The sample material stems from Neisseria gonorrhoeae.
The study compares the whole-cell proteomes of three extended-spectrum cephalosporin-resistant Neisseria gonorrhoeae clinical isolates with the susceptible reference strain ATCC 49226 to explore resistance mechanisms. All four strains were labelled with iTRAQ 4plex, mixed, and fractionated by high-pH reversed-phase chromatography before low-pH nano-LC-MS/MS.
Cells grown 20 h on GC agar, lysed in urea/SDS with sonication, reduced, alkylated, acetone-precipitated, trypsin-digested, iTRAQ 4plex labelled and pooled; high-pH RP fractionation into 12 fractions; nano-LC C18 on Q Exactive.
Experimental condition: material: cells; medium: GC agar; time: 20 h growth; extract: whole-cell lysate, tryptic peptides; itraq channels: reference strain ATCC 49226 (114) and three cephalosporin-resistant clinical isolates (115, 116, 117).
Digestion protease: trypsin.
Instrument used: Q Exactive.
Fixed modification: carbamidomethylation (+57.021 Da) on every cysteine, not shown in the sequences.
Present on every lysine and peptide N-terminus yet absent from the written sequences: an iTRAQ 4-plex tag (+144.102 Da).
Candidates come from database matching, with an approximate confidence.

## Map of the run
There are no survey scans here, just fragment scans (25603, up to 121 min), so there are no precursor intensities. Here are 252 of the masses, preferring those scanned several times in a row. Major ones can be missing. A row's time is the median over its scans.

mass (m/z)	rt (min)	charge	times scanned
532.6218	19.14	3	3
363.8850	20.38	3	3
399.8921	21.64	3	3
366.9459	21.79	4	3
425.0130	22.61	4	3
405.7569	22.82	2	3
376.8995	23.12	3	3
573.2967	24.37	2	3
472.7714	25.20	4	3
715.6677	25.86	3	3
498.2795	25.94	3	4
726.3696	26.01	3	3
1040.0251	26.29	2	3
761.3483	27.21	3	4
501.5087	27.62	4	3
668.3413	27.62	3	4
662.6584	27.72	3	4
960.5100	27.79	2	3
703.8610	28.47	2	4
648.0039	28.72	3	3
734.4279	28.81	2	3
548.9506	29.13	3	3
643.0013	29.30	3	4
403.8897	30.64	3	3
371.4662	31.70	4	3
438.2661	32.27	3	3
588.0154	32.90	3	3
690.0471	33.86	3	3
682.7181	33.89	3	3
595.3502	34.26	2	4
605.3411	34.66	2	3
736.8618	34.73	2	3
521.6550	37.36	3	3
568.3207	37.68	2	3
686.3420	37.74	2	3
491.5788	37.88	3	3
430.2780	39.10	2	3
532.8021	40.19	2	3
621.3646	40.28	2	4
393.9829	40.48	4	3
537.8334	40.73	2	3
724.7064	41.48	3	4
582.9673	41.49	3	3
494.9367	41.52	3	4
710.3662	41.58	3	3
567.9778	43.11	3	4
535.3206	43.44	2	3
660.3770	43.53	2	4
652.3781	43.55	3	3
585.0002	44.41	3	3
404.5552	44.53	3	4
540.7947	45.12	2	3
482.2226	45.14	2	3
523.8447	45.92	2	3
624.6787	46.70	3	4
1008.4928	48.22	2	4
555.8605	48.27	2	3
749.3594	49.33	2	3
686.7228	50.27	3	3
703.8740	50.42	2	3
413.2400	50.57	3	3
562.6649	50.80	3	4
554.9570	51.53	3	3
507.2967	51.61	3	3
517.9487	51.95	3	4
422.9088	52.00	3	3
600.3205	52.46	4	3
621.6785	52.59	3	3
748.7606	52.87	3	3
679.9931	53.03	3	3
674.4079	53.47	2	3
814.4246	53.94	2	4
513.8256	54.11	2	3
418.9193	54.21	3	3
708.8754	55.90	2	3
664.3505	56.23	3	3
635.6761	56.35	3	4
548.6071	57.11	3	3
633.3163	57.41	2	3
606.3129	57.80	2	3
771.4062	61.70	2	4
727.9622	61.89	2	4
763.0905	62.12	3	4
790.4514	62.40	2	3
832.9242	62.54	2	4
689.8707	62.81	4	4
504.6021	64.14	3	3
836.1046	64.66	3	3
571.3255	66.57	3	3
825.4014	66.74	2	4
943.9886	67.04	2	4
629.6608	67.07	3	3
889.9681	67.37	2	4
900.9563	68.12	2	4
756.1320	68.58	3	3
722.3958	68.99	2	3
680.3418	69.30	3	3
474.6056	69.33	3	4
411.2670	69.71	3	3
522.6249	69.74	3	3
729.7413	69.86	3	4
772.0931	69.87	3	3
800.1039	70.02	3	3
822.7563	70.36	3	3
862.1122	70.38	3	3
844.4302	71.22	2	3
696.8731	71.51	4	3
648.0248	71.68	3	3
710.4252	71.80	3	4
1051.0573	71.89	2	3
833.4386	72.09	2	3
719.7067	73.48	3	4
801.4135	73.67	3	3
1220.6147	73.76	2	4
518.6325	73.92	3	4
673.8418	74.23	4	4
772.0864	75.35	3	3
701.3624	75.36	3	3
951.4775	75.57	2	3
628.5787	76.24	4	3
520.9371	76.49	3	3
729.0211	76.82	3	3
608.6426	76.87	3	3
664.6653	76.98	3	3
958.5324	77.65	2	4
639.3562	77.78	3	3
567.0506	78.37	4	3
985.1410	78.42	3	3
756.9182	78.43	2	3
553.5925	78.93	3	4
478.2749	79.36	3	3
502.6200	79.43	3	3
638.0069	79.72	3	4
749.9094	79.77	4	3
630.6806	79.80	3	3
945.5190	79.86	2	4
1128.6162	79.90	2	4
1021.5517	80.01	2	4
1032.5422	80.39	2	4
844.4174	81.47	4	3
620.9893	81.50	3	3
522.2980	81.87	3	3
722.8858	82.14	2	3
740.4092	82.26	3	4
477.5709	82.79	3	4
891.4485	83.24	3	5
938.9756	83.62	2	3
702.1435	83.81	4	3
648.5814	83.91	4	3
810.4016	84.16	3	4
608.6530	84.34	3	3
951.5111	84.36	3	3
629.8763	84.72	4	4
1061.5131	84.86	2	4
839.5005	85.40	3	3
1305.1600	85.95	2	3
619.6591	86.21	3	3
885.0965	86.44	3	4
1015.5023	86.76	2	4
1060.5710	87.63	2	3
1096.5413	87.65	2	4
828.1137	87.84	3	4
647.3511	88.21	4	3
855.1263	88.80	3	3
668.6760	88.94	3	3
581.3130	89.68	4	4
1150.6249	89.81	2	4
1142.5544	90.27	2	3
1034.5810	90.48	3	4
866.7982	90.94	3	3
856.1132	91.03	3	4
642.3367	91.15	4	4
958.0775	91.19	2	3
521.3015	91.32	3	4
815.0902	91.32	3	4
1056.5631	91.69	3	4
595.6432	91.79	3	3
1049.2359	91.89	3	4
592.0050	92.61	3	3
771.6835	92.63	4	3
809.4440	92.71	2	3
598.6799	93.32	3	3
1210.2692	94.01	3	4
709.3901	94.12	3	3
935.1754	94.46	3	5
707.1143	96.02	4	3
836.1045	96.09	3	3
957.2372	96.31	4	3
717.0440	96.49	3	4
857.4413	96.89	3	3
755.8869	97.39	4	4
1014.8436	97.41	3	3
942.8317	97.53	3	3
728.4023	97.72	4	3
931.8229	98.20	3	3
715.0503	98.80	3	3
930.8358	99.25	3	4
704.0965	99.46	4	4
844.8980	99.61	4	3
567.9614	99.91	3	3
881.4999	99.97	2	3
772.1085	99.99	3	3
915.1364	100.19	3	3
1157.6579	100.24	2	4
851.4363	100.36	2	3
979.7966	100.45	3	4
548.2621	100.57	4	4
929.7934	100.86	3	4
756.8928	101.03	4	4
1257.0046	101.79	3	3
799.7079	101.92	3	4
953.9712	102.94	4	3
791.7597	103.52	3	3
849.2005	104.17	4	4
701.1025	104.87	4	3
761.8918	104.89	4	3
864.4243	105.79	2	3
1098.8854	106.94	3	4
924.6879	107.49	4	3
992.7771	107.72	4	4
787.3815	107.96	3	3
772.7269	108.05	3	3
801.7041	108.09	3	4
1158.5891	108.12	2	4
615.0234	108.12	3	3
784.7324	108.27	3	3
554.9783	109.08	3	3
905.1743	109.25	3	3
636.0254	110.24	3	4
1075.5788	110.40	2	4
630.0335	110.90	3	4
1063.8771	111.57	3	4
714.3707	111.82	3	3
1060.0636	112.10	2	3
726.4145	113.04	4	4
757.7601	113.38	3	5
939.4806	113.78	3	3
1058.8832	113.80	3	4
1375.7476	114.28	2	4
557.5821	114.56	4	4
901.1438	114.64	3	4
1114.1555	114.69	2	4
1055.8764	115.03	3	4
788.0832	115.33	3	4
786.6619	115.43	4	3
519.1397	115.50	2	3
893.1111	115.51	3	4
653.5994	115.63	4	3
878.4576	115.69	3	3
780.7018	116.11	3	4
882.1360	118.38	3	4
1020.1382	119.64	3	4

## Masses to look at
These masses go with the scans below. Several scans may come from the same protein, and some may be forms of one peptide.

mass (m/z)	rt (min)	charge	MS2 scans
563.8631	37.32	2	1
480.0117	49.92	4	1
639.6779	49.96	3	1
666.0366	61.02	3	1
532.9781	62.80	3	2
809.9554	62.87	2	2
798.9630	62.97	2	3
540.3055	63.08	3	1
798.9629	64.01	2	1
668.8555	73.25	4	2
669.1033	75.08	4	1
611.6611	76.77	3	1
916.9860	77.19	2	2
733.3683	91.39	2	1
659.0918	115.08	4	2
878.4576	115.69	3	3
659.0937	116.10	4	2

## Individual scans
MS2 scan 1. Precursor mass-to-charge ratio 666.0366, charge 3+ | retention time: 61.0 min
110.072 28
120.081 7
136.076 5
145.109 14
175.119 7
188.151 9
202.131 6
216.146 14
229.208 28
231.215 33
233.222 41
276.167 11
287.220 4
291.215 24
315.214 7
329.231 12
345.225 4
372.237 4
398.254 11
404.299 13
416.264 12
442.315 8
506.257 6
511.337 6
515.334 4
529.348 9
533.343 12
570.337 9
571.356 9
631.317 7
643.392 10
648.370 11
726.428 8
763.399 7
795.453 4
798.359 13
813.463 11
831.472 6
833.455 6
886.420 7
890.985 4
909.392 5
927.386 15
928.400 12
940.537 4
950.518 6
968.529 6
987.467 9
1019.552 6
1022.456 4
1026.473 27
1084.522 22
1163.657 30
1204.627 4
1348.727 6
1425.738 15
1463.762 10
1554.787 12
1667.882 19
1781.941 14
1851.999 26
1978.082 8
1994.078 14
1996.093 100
Sequences that fit:
  ALLEFDKQDDELK 0.99
Peak identities: 120.081 (immonium F); 145.109 (tag ion); 188.151 (a1); 216.146 (b1); 291.215 (y1); 329.231 (b2); 404.299 (y2); 442.315 (b3); 515.334 (y3-H2O); 533.343 (y3); 571.356 (b4); 631.317 (internal-DKQD); 648.370 (y4); 763.399 (y5); 833.455 (b6); 890.985 (y12(2+)); 1163.657 (y7); 1348.727 (b9); 1425.738 (y9); 1463.762 (b10); 1554.787 (y10); 1667.882 (y11); 1996.093 (precursor)
Likely also present: GITINTSHVEYETETR/3 at m/z 665.34, with 175.119 (y1); 276.167 (y2); 315.214 (b2); 416.264 (b3); 506.257 (y4); 529.348 (b4); 643.392 (b5); 798.359 (y6); 831.472 (b7); 968.529 (b8); 1026.473 (y8)

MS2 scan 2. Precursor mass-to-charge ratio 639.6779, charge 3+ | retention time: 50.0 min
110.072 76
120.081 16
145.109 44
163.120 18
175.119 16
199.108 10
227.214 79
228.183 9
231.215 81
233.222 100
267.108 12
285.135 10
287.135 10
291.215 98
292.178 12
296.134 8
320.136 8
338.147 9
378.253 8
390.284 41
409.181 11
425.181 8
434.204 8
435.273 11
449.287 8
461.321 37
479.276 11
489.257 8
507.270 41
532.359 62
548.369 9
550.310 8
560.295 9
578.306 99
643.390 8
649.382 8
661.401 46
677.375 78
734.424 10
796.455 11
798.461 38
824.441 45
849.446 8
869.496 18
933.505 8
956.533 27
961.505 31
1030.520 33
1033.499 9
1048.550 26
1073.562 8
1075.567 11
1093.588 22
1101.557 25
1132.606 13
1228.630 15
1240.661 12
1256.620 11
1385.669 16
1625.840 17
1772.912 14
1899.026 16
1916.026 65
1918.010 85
Sequences that fit:
  FSQAVFHSAHEAAVK 0.99
Peak identities: 110.072 (immonium H); 120.081 (immonium F); 145.109 (tag ion); 267.108 (internal-HE); 285.135 (internal-FH); 287.135 (internal-SQA); 291.215 (y1); 292.178 (b1); 296.134 (internal-HSA); 320.136 (internal-AHE-H2O); 338.147 (internal-AHE); 390.284 (y2); 409.181 (internal-AHEA); 425.181 (internal-SAHE); 461.321 (y3); 479.276 (a3); 489.257 (b3-H2O); 507.270 (b3); 532.359 (y4); 550.310 (a4); 560.295 (b9(2+)); 578.306 (b4); 643.390 (y5-H2O); 649.382 (a5); 661.401 (y5); 677.375 (b5); 798.461 (y6); 824.441 (b6); 869.496 (y7); 933.505 (a7); 956.533 (y8); 961.505 (b7); 1030.520 (b8-H2O); 1093.588 (y9); 1101.557 (b9-H2O); 1228.630 (a10); 1240.661 (y10); 1256.620 (b10); 1385.669 (b11); 1625.840 (y14)

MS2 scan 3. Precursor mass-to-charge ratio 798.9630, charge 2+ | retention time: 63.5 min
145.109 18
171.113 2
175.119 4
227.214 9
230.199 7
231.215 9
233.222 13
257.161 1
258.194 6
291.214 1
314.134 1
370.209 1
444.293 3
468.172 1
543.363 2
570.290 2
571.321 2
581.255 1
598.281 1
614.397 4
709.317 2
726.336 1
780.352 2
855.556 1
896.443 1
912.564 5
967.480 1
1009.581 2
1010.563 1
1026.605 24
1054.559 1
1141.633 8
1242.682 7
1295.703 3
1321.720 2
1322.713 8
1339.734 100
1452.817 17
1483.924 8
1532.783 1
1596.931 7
Sequences that fit:
  IPTDNGLQAVAVVR 0.99
Peak identities: 145.109 (tag ion); 171.113 (internal-GL); 175.119 (y1); 230.199 (a1); 257.161 (y2-NH3); 258.194 (b1); 314.134 (internal-PTD); 370.209 (internal-GLQA); 444.293 (y4); 543.363 (y5); 571.321 (b4); 598.281 (internal-PTDNGL); 614.397 (y6); 912.564 (y9); 1009.581 (y10-NH3); 1026.605 (y10); 1054.559 (b9); 1141.633 (y11); 1242.682 (y12); 1321.720 (y13-H2O); 1322.713 (y13-NH3); 1339.734 (y13)

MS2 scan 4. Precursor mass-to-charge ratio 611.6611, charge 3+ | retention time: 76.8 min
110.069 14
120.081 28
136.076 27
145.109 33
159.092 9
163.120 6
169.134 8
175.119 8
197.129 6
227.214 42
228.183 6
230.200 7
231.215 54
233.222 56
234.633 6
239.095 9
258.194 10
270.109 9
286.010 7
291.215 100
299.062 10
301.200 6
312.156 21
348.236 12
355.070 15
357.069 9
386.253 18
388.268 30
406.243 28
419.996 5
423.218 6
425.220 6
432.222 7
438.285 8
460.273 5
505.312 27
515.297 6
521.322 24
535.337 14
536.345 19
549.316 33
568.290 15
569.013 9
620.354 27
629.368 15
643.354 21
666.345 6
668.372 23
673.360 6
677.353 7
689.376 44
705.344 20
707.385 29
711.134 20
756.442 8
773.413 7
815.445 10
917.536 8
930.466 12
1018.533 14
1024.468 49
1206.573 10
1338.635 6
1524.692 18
Sequences that fit:
  IAGYASPVDFYVDK 0.99
Peak identities: 120.081 (immonium F); 136.076 (immonium Y); 145.109 (tag ion); 230.200 (a1); 258.194 (b1); 291.215 (y1); 312.156 (internal-PVD); 386.253 (b3); 406.243 (y2); 505.312 (y3); 521.322 (a4); 549.316 (b4); 620.354 (b5); 668.372 (y4); 689.376 (b6-H2O); 707.385 (b6); 815.445 (y5); 930.466 (y6); 1018.533 (b9)

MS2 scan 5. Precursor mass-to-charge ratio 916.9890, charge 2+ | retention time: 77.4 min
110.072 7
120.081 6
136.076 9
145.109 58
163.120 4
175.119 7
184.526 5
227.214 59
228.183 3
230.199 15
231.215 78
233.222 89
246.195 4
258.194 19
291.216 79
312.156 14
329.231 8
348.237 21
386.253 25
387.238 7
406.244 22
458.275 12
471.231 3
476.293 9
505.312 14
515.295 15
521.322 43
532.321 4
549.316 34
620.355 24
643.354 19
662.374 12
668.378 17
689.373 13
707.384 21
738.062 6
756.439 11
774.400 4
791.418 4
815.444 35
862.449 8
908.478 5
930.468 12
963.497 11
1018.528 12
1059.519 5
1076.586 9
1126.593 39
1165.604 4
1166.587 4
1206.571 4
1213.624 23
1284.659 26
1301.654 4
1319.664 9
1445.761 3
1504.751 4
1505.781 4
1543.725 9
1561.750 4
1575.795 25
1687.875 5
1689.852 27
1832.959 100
The same neutral mass as scan 4, at another charge. Shared peaks include scan 4's b6, b9, y1, y2, y3, y4, y5 and y6.
Sequences that fit:
  IAGYASPVDFYVDK 0.99
Peak identities: 120.081 (immonium F); 136.076 (immonium Y); 145.109 (tag ion); 230.199 (a1); 258.194 (b1); 291.216 (y1); 312.156 (internal-PVD); 329.231 (b2); 386.253 (b3); 406.244 (y2); 505.312 (y3); 521.322 (a4); 549.316 (b4); 620.355 (b5); 668.378 (y4); 689.373 (b6-H2O); 707.384 (b6); 815.444 (y5); 908.478 (precursor-NH3(2+)); 930.468 (y6); 1018.528 (b9); 1126.593 (y8); 1165.604 (b10); 1213.624 (y9); 1284.659 (y10); 1504.751 (y12); 1575.795 (y13)

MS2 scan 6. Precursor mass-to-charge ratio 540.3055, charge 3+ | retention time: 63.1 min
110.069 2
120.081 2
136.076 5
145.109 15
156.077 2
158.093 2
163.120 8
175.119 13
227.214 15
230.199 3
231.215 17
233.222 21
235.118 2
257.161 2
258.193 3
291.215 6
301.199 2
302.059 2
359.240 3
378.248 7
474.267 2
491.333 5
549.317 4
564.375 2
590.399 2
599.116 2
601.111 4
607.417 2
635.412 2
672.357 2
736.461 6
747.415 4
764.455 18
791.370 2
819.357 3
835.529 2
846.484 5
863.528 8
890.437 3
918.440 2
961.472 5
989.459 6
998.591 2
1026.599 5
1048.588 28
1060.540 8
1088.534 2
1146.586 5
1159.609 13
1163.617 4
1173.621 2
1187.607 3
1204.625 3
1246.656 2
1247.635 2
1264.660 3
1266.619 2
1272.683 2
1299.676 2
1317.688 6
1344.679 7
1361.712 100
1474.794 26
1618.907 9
Sequences that fit:
  IPTDNGLQAVAVVR plus a sodium ion in place of a proton (+21.982 Da), site not determined 0.40
Peak identities: 145.109 (tag ion); 158.093 (y1-NH3); 175.119 (y1); 230.199 (a1); 257.161 (y2-NH3); 258.193 (b1); 672.357 (y13-H2O(2+)); 1026.599 (y10); 1146.586 (y11-NH3); 1163.617 (y11); 1246.656 (b11); 1247.635 (y12-NH3); 1264.660 (y12); 1344.679 (y13-NH3); 1361.712 (y13); 1618.907 (precursor)

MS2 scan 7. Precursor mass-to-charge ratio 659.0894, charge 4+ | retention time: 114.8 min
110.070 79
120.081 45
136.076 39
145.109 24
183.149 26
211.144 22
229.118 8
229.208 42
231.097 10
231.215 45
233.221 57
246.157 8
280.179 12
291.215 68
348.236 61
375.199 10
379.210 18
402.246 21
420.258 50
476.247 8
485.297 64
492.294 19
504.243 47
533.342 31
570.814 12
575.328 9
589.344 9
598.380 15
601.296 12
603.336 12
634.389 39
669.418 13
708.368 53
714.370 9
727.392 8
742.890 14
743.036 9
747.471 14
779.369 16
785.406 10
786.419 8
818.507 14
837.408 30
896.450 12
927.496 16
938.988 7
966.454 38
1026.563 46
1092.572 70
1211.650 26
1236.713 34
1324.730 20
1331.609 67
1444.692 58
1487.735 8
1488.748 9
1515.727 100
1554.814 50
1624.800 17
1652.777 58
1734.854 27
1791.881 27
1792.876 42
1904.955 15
Sequences that fit:
  FSITDEEITELAHYALTIEK plus a sodium ion in place of a proton (+21.982 Da), site not determined 0.90
Peak identities: 110.070 (immonium H); 120.081 (immonium F); 136.076 (immonium Y); 145.109 (tag ion); 291.215 (y1); 379.210 (b2); 402.246 (y2-H2O); 420.258 (y2); 492.294 (b3); 533.342 (y3); 575.328 (b4-H2O); 634.389 (y4); 708.368 (b5); 727.392 (y11(2+)); 747.471 (y5); 818.507 (y6); 837.408 (b6); 966.454 (b7); 1331.609 (b10); 1444.692 (b11); 1487.735 (a12); 1488.748 (a12 M+1); 1515.727 (b12); 1554.814 (y12); 1624.800 (a13); 1652.777 (b13)

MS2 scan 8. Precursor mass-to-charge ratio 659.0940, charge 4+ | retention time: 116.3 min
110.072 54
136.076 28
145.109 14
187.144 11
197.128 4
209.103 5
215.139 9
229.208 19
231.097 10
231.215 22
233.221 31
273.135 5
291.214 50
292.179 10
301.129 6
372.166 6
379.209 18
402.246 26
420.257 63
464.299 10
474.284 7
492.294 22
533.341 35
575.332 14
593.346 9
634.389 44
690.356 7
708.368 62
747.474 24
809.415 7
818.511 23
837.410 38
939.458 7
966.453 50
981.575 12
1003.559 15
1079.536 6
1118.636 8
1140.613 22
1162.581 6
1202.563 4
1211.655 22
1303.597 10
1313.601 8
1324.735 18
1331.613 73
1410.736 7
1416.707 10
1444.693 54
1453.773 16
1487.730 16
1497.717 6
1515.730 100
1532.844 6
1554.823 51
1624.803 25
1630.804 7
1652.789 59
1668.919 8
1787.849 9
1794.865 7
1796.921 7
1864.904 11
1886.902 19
Same precursor as scan 7, but 2 min later. Recurring here: that scan's b13, y1, y2, y3, y4, y5, y6 and y12.
Sequences that fit:
  FSITDEEITELAHYALTIEK plus a sodium ion in place of a proton (+21.982 Da), site not determined 0.90
Peak identities: 110.072 (immonium H); 136.076 (immonium Y); 145.109 (tag ion); 187.144 (internal-IT-CO); 197.128 (internal-IT-H2O); 209.103 (internal-AH); 215.139 (internal-IT); 273.135 (internal-HY-CO); 291.214 (y1); 292.179 (b1); 301.129 (internal-HY); 372.166 (internal-AHY); 379.209 (b2); 402.246 (y2-H2O); 420.257 (y2); 464.299 (a3); 474.284 (b3-H2O); 492.294 (b3); 533.341 (y3); 575.332 (b4-H2O); 593.346 (b4); 634.389 (y4); 690.356 (b5-H2O); 708.368 (b5); 747.474 (y5); 809.415 (a6); 818.511 (y6); 837.410 (b6); 966.453 (b7); 981.575 (y7); 1079.536 (b8); 1118.636 (y8); 1162.581 (b9-H2O); 1313.601 (b10-H2O); 1331.613 (b10); 1416.707 (a11); 1444.693 (b11); 1453.773 (y11); 1487.730 (a12); 1497.717 (b12-H2O); 1515.730 (b12); 1554.823 (y12); 1624.803 (a13); 1652.789 (b13); 1886.902 (b15)

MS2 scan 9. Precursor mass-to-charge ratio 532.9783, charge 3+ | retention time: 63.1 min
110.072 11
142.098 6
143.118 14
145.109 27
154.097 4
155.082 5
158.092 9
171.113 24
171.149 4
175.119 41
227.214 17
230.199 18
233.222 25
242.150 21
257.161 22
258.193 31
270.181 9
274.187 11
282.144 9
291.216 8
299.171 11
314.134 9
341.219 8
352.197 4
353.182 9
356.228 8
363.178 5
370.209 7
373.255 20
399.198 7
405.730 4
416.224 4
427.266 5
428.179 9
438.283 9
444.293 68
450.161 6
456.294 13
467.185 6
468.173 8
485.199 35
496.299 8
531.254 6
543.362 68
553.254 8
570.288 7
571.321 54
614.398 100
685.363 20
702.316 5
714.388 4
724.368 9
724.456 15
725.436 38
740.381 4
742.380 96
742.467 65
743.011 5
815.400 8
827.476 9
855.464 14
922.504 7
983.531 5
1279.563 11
Same neutral mass as scan 3, in a different charge state and at about the same time. The peaks in common include scan 3's b1, b4, y1, y4, y5 and y6.
Sequences that fit:
  IPTDNGLQAVAVVR 0.99
Peak identities: 143.118 (internal-GL-CO); 145.109 (tag ion); 158.092 (y1-NH3); 171.113 (internal-GL); 175.119 (y1); 230.199 (a1); 242.150 (internal-LQ); 257.161 (y2-NH3); 258.193 (b1); 270.181 (internal-VAV); 274.187 (y2); 299.171 (internal-GLQ); 314.134 (internal-PTD); 341.219 (internal-AVAV); 356.228 (y3-NH3); 370.209 (internal-GLQA); 373.255 (y3); 427.266 (y4-NH3); 428.179 (internal-PTDN); 438.283 (b3-H2O); 444.293 (y4); 456.294 (b3); 485.199 (internal-PTDNG); 543.362 (y5); 571.321 (b4); 614.398 (y6); 685.363 (b5); 714.388 (a6); 724.368 (b6-H2O); 725.436 (y7-NH3); 742.380 (b6); 827.476 (a7); 855.464 (b7); 983.531 (b8)

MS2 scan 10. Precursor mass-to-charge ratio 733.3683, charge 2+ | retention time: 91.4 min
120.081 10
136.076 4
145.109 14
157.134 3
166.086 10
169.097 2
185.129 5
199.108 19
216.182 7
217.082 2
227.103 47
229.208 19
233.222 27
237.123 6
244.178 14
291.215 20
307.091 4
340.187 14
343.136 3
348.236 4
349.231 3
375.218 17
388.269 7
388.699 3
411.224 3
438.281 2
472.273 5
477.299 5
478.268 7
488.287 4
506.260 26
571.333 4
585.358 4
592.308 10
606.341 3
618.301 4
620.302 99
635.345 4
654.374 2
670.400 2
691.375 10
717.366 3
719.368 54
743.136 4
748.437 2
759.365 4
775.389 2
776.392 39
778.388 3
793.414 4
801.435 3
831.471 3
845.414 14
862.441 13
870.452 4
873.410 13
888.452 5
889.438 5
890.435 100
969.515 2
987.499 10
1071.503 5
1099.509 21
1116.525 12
Sequences that fit:
  VMMNVGNPELAF 0.99
Peak identities: 120.081 (immonium F); 145.109 (tag ion); 157.134 (internal-LA-CO); 166.086 (y1); 185.129 (internal-LA); 199.108 (internal-PE-CO); 216.182 (a1); 227.103 (internal-PE); 237.123 (y2); 244.178 (b1); 340.187 (internal-PEL); 375.218 (b2); 411.224 (internal-PELA); 478.268 (a3); 506.260 (b3); 592.308 (a4); 620.302 (b4); 691.375 (a5); 719.368 (b5); 759.365 (b6-NH3); 776.392 (b6); 862.441 (a7); 873.410 (b7-NH3); 890.435 (b7); 1099.509 (b9-NH3); 1116.525 (b9)

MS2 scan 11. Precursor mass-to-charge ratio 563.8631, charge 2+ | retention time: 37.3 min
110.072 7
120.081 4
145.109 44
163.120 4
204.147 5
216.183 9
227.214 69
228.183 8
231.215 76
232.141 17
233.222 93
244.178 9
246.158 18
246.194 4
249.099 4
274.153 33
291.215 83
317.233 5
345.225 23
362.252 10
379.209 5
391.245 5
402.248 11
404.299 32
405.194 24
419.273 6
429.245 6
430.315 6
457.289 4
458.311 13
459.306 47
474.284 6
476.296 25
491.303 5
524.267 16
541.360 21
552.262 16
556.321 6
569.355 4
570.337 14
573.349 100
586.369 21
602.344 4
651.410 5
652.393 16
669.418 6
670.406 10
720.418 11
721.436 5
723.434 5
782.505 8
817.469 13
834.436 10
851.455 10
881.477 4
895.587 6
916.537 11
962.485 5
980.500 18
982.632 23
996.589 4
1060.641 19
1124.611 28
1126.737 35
Sequences that fit:
  SLIQHLK 0.99
Peak identities: 110.072 (immonium H); 145.109 (tag ion); 204.147 (a1); 232.141 (b1); 291.215 (y1); 317.233 (a2); 345.225 (b2); 379.209 (internal-IQH); 404.299 (y2); 430.315 (a3); 458.311 (b3); 541.360 (y3); 586.369 (b4); 651.410 (y4-H2O); 652.393 (y4-NH3); 669.418 (y4); 723.434 (b5); 782.505 (y5); 895.587 (y6)
Likely also present: EMFPGQK/2 at m/z 562.80, with 405.194 (b2); 419.273 (y2); 476.296 (y3); 552.262 (b3); 573.349 (y4); 720.418 (y5); 851.455 (y6)

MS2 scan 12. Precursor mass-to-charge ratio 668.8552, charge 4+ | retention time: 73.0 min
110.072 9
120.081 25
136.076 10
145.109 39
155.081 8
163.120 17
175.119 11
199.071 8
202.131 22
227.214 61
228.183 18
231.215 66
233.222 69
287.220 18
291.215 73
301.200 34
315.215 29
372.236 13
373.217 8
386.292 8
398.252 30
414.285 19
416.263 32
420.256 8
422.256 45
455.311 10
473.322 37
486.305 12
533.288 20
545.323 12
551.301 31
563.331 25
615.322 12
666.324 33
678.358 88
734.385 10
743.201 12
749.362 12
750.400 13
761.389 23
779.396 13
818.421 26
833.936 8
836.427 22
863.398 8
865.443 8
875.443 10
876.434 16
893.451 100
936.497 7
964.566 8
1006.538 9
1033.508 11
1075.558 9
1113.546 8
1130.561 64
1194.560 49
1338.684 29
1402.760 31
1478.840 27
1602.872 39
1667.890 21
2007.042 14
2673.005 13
Sequences that fit:
  GITFDTGGISLKPGLNM[Oxidation]DEMK 0.98
Peak identities: 120.081 (immonium F); 145.109 (tag ion); 155.081 (internal-PG); 202.131 (b1); 287.220 (a2); 291.215 (y1); 315.215 (b2); 386.292 (internal-LK); 398.252 (b3-H2O); 416.263 (b3); 422.256 (y2); 455.311 (internal-SLK-H2O); 473.322 (internal-SLK); 533.288 (y3-H2O); 545.323 (b4-H2O); 551.301 (y3); 563.331 (b4); 666.324 (y4); 678.358 (b5); 749.362 (y5-CH4SO); 761.389 (b6-H2O); 818.421 (b7-H2O); 833.936 (y12(2+)); 836.427 (b7); 875.443 (b8-H2O); 893.451 (b8); 1006.538 (b9); 1033.508 (y8-CH4SO); 1075.558 (b10-H2O); 1130.561 (y9-CH4SO); 1194.560 (y9); 1402.760 (y10-CH4SO); 1478.840 (b12); 1602.872 (y12-CH4SO)

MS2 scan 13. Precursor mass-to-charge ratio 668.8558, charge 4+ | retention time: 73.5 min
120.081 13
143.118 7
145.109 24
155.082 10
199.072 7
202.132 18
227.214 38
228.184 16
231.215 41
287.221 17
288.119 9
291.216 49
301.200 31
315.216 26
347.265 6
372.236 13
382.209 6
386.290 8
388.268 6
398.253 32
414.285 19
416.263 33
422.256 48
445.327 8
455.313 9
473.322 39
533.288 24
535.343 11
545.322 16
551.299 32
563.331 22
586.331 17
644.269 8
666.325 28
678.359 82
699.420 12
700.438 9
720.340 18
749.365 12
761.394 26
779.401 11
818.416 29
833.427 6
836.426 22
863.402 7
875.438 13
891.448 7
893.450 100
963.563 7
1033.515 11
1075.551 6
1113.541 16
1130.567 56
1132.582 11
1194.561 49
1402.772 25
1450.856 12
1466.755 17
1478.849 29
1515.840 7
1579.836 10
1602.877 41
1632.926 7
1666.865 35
The same precursor as scan 12. The peaks in common include that scan's b7, b8, b12, y1, y2, y3, y4 and y9.
Sequences that fit:
  GITFDTGGISLKPGLNM[Oxidation]DEMK 0.99
Peak identities: 120.081 (immonium F); 145.109 (tag ion); 155.082 (internal-PG); 202.132 (b1); 287.221 (a2); 291.216 (y1); 315.216 (b2); 382.209 (internal-PGLN); 386.290 (internal-LK); 388.268 (a3); 398.253 (b3-H2O); 416.263 (b3); 422.256 (y2); 455.313 (internal-SLK-H2O); 473.322 (internal-SLK); 533.288 (y3-H2O); 545.322 (b4-H2O); 551.299 (y3); 563.331 (b4); 644.269 (internal-PGLNM[Oxidation]D); 666.325 (y4); 678.359 (b5); 749.365 (y5-CH4SO); 761.394 (b6-H2O); 779.401 (b6); 818.416 (b7-H2O); 836.426 (b7); 863.402 (y6-CH4SO); 875.438 (b8-H2O); 893.450 (b8); 1033.515 (y8-CH4SO); 1075.551 (b10-H2O); 1130.567 (y9-CH4SO); 1194.561 (y9); 1450.856 (a12); 1466.755 (y10); 1478.849 (b12); 1515.840 (y11-CH4SO); 1579.836 (y11); 1602.877 (y12-CH4SO); 1632.926 (b14); 1666.865 (y12)

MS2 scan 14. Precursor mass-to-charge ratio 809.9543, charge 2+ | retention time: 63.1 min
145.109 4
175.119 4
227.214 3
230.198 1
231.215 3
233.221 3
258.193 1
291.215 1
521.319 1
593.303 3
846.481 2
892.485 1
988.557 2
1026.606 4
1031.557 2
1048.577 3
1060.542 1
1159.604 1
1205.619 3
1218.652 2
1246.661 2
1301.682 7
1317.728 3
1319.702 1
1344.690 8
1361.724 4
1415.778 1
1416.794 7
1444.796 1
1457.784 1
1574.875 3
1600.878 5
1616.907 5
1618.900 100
Sequences that fit:
  IPTDNGLQAVAVVR with a sodium ion in place of a proton (+21.982 Da) (unlocalised) 0.40
Peak identities: 145.109 (tag ion); 175.119 (y1); 230.198 (a1); 258.193 (b1); 593.303 (b4); 1026.606 (y10); 1218.652 (a11); 1246.661 (b11); 1344.690 (y13-NH3); 1361.724 (y13); 1416.794 (a13); 1444.796 (b13); 1618.900 (precursor)

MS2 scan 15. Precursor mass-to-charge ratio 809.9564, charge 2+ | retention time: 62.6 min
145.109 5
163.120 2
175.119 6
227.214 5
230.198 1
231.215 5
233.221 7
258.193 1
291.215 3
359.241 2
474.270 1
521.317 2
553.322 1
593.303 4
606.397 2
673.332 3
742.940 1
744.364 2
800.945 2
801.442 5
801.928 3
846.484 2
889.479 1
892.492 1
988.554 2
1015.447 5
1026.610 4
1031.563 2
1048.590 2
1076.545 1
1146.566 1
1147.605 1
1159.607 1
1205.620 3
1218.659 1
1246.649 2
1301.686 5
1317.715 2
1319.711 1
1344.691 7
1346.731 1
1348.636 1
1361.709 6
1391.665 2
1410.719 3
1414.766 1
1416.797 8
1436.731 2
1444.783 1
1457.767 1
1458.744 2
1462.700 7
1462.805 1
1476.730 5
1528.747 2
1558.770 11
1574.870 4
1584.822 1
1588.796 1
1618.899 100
Sequences that fit:
  IPTDNGLQAVAVVR with a sodium ion in place of a proton (+21.982 Da) (unlocalised) 0.40
Peak identities: 145.109 (tag ion); 175.119 (y1); 230.198 (a1); 258.193 (b1); 593.303 (b4); 800.945 (precursor-H2O(2+)); 801.442 (precursor-NH3(2+)); 1026.610 (y10); 1076.545 (b9); 1218.659 (a11); 1246.649 (b11); 1344.691 (y13-NH3); 1361.709 (y13); 1416.797 (a13); 1444.783 (b13); 1618.899 (precursor)

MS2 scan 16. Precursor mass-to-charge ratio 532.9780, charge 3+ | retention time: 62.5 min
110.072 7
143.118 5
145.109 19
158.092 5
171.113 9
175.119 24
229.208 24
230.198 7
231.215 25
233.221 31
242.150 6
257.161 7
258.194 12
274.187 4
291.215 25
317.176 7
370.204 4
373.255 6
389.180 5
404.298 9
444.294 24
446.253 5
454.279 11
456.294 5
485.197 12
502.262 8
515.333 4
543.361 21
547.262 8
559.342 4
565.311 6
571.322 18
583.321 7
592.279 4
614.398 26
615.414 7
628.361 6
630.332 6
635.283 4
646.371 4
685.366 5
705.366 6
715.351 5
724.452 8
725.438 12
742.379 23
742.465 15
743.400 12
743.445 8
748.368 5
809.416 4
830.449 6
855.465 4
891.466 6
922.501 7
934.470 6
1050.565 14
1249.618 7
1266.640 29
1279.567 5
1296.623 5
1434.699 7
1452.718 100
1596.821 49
Same neutral mass as scan 3, at another charge. Shared peaks include that scan's b1, b4, y1, y4, y5 and y6.
Sequences that fit:
  IPTDNGLQAVAVVR 0.99
Peak identities: 145.109 (tag ion); 158.092 (y1-NH3); 175.119 (y1); 230.198 (a1); 242.150 (internal-AVA); 257.161 (y2-NH3); 258.194 (b1); 274.187 (y2); 373.255 (y3); 444.294 (y4); 456.294 (b3); 485.197 (internal-PTDNG); 543.361 (y5); 571.322 (b4); 614.398 (y6); 685.366 (b5); 742.379 (b6); 855.465 (b7)

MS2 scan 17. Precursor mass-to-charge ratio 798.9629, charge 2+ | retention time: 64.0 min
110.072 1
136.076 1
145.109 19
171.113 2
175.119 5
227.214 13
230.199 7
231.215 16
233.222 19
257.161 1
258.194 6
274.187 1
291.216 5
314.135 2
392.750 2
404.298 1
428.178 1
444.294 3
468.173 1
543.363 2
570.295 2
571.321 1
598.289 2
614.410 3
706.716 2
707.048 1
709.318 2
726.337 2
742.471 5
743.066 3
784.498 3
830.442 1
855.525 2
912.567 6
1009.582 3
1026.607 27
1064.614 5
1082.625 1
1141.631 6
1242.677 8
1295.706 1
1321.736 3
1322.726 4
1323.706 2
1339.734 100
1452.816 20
The same precursor as scan 3. The peaks in common include that scan's y1, y4, y5, y9, y10, y11, y12 and y13.
Sequences that fit:
  IPTDNGLQAVAVVR 0.99
Peak identities: 145.109 (tag ion); 171.113 (internal-GL); 175.119 (y1); 230.199 (a1); 257.161 (y2-NH3); 258.194 (b1); 274.187 (y2); 314.135 (internal-PTD); 428.178 (internal-PTDN); 444.294 (y4); 543.363 (y5); 571.321 (b4); 912.567 (y9); 1009.582 (y10-NH3); 1026.607 (y10); 1141.631 (y11); 1242.677 (y12); 1321.736 (y13-H2O); 1322.726 (y13-NH3); 1339.734 (y13)

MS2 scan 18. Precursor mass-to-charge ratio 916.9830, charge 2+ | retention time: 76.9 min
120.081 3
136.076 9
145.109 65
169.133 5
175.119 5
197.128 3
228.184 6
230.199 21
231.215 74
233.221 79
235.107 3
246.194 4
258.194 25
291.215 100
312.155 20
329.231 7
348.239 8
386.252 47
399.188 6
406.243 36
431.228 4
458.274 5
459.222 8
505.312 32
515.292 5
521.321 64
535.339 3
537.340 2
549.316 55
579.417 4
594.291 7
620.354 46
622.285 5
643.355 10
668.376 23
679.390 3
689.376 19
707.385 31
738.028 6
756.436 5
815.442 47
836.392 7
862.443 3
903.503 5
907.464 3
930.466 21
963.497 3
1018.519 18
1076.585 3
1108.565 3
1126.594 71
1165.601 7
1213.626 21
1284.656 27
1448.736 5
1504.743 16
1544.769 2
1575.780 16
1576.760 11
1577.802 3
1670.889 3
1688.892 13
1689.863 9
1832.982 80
Same neutral mass as scan 4, in a different charge state and at about the same time. The peaks in common include scan 4's b5, b6, y1, y2, y3, y4, y5 and y6.
Sequences that fit:
  IAGYASPVDFYVDK 0.99
Peak identities: 120.081 (immonium F); 136.076 (immonium Y); 145.109 (tag ion); 169.133 (internal-PV-CO); 197.128 (internal-PV); 230.199 (a1); 235.107 (internal-YA); 258.194 (b1); 291.215 (y1); 312.155 (internal-PVD); 329.231 (b2); 386.252 (b3); 399.188 (internal-SPVD); 406.243 (y2); 459.222 (internal-PVDF); 505.312 (y3); 521.321 (a4); 549.316 (b4); 620.354 (b5); 622.285 (internal-PVDFY); 668.376 (y4); 679.390 (a6); 689.376 (b6-H2O); 707.385 (b6); 815.442 (y5); 903.503 (b8); 930.466 (y6); 1126.594 (y8); 1165.601 (b10); 1213.626 (y9); 1284.656 (y10); 1504.743 (y12); 1575.780 (y13)

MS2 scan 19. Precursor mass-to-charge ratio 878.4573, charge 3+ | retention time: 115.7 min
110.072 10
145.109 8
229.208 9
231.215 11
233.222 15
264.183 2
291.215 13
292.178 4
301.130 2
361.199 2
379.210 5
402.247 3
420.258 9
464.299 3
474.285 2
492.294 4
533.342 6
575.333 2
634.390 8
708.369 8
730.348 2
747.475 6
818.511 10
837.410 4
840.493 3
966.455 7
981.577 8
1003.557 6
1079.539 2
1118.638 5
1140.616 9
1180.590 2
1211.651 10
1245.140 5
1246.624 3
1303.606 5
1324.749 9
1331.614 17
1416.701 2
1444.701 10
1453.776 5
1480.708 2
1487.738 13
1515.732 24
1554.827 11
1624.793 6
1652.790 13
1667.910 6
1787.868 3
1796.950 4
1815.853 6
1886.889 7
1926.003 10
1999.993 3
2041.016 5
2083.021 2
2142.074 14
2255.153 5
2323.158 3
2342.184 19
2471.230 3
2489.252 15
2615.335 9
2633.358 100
Same neutral mass as scan 8, in a different charge state. Recurring here: scan 8's y3, y4, y5, y6, y7, y8, y11 and y12.
Sequences that fit:
  FSITDEEITELAHYALTIEK with a sodium ion in place of a proton (+21.982 Da) (unlocalised) 0.90
Peak identities: 110.072 (immonium H); 145.109 (tag ion); 264.183 (a1); 291.215 (y1); 292.178 (b1); 301.130 (internal-HY); 361.199 (b2-H2O); 379.210 (b2); 402.247 (y2-H2O); 420.258 (y2); 464.299 (a3); 474.285 (b3-H2O); 492.294 (b3); 533.342 (y3); 575.333 (b4-H2O); 634.390 (y4); 708.369 (b5); 747.475 (y5); 818.511 (y6); 837.410 (b6); 966.455 (b7); 981.577 (y7); 1079.539 (b8); 1118.638 (y8); 1180.590 (b9); 1331.614 (b10); 1416.701 (a11); 1444.701 (b11); 1453.776 (y11); 1487.738 (a12); 1515.732 (b12); 1554.827 (y12); 1624.793 (a13); 1652.790 (b13); 1667.910 (y13); 1787.868 (a14); 1796.950 (y14); 1815.853 (b14); 1886.889 (b15); 1926.003 (y15); 1999.993 (b16); 2041.016 (y16); 2083.021 (b17-H2O); 2142.074 (y17); 2255.153 (y18); 2342.184 (y19); 2633.358 (precursor)

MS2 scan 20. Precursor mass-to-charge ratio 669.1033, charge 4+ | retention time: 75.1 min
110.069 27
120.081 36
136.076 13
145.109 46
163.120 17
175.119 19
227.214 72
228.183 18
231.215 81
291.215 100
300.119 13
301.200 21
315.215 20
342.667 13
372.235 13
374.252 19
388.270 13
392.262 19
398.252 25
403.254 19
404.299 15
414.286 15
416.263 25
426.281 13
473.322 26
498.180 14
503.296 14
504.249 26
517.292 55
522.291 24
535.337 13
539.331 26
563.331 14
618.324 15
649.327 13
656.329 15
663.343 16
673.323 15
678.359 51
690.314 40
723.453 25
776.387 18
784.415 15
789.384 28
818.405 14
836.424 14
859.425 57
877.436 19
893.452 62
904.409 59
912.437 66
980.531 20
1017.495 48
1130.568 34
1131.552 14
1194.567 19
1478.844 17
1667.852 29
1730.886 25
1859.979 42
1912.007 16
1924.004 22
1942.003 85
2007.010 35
Sequences that fit:
  GITFDTGGISLKPGLNM[Oxidation]DEMK via the M+1 peak 0.50
  GITFDTGGISLKPGLNMDEM[Oxidation]K via the M+1 peak 0.35
Peak identities under the best match: 120.081 (immonium F); 145.109 (tag ion); 291.215 (y1); 315.215 (b2); 388.270 (a3); 398.252 (b3-H2O); 416.263 (b3); 473.322 (internal-SLK); 535.337 (a4); 563.331 (b4); 678.359 (b5); 836.424 (b7); 893.452 (b8); 1130.568 (y9-CH4SO); 1194.567 (y9); 1478.844 (b12)

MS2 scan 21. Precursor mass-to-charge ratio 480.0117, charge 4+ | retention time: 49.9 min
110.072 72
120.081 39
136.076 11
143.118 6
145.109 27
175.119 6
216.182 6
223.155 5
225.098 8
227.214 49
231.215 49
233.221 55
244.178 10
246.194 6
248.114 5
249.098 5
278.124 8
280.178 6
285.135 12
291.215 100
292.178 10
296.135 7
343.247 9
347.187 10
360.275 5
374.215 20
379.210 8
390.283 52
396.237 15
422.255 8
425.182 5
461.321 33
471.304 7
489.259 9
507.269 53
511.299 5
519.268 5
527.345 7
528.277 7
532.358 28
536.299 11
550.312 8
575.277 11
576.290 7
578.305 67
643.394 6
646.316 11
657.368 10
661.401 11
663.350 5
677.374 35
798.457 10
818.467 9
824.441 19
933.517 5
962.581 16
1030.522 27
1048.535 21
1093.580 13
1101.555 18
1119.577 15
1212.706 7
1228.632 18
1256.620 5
The same neutral mass as scan 2, at another charge and at about the same time. Shared peaks include that scan's b10, y1, y2, y3, y4, y5, y6 and y9.
Sequences that fit:
  FSQAVFHSAHEAAVK 0.99
Peak identities: 110.072 (immonium H); 120.081 (immonium F); 145.109 (tag ion); 225.098 (internal-HS); 278.124 (internal-HSA-H2O); 285.135 (internal-FH); 291.215 (y1); 292.178 (b1); 296.135 (internal-HSA); 379.210 (b2); 390.283 (y2); 461.321 (y3); 489.259 (b3-H2O); 507.269 (b3); 532.358 (y4); 550.312 (a4); 578.305 (b4); 643.394 (y5-H2O); 661.401 (y5); 677.374 (b5); 798.457 (y6); 824.441 (b6); 1030.522 (b8-H2O); 1048.535 (b8); 1093.580 (y9); 1101.555 (b9-H2O); 1119.577 (b9); 1228.632 (a10); 1256.620 (b10)

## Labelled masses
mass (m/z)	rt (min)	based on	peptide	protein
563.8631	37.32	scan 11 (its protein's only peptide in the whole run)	SLIQHLK	DUF4189 domain-containing protein (A0A378VYC0) (rests on one peptide)
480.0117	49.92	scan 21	FSQAVFHSAHEAAVK	pepA
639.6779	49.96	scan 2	FSQAVFHSAHEAAVK	pepA
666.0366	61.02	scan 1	ALLEFDKQDDELK	ppsA
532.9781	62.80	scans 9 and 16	IPTDNGLQAVAVVR	pepA
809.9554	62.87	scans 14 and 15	IPTDNGLQAVAVVR plus a sodium ion in place of a proton (+21.982 Da), site not determined (only a guess)	pepA, if the peptide is right
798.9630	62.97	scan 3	IPTDNGLQAVAVVR	pepA
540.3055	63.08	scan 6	IPTDNGLQAVAVVR and a sodium ion in place of a proton (+21.982 Da), position not fixed by the fragments (only a guess)	pepA, if the peptide is right
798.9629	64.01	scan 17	IPTDNGLQAVAVVR	pepA
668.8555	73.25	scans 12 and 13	GITFDTGGISLKPGLNM[Oxidation]DEMK	pepA
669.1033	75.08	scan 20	GITFDTGGISLKPGLNM[Oxidation]DEMK via the M+1 peak (site uncertain)	pepA
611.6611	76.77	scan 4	IAGYASPVDFYVDK	ppsA
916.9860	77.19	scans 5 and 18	IAGYASPVDFYVDK	ppsA
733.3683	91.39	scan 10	VMMNVGNPELAF	ppsA
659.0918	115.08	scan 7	FSITDEEITELAHYALTIEK, carrying a sodium ion in place of a proton (+21.982 Da) at an undetermined site	ppsA
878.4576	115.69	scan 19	FSITDEEITELAHYALTIEK with a sodium ion in place of a proton (+21.982 Da) (unlocalised)	ppsA
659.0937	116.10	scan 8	FSITDEEITELAHYALTIEK with a sodium ion in place of a proton (+21.982 Da) (unlocalised)	ppsA

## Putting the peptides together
- Scans 1, 4, 5, 7, 8, 10, 18 and 19: 4 peptides of Phosphoenolpyruvate synthase (ppsA, A0AB74ECK9). These scans cover residues 290-309, 487-498, 527-539 and 546-559 of its 794 residues.
- Scans 2, 3, 9, 12, 13, 16, 17, 20 and 21: 3 peptides of Probable cytosol aminopeptidase (pepA, A0A1D3FVX5). These scans cover residues 51-64, 132-146 and 243-263 of its 468 residues. Scans 6, 14 and 15 may belong here too.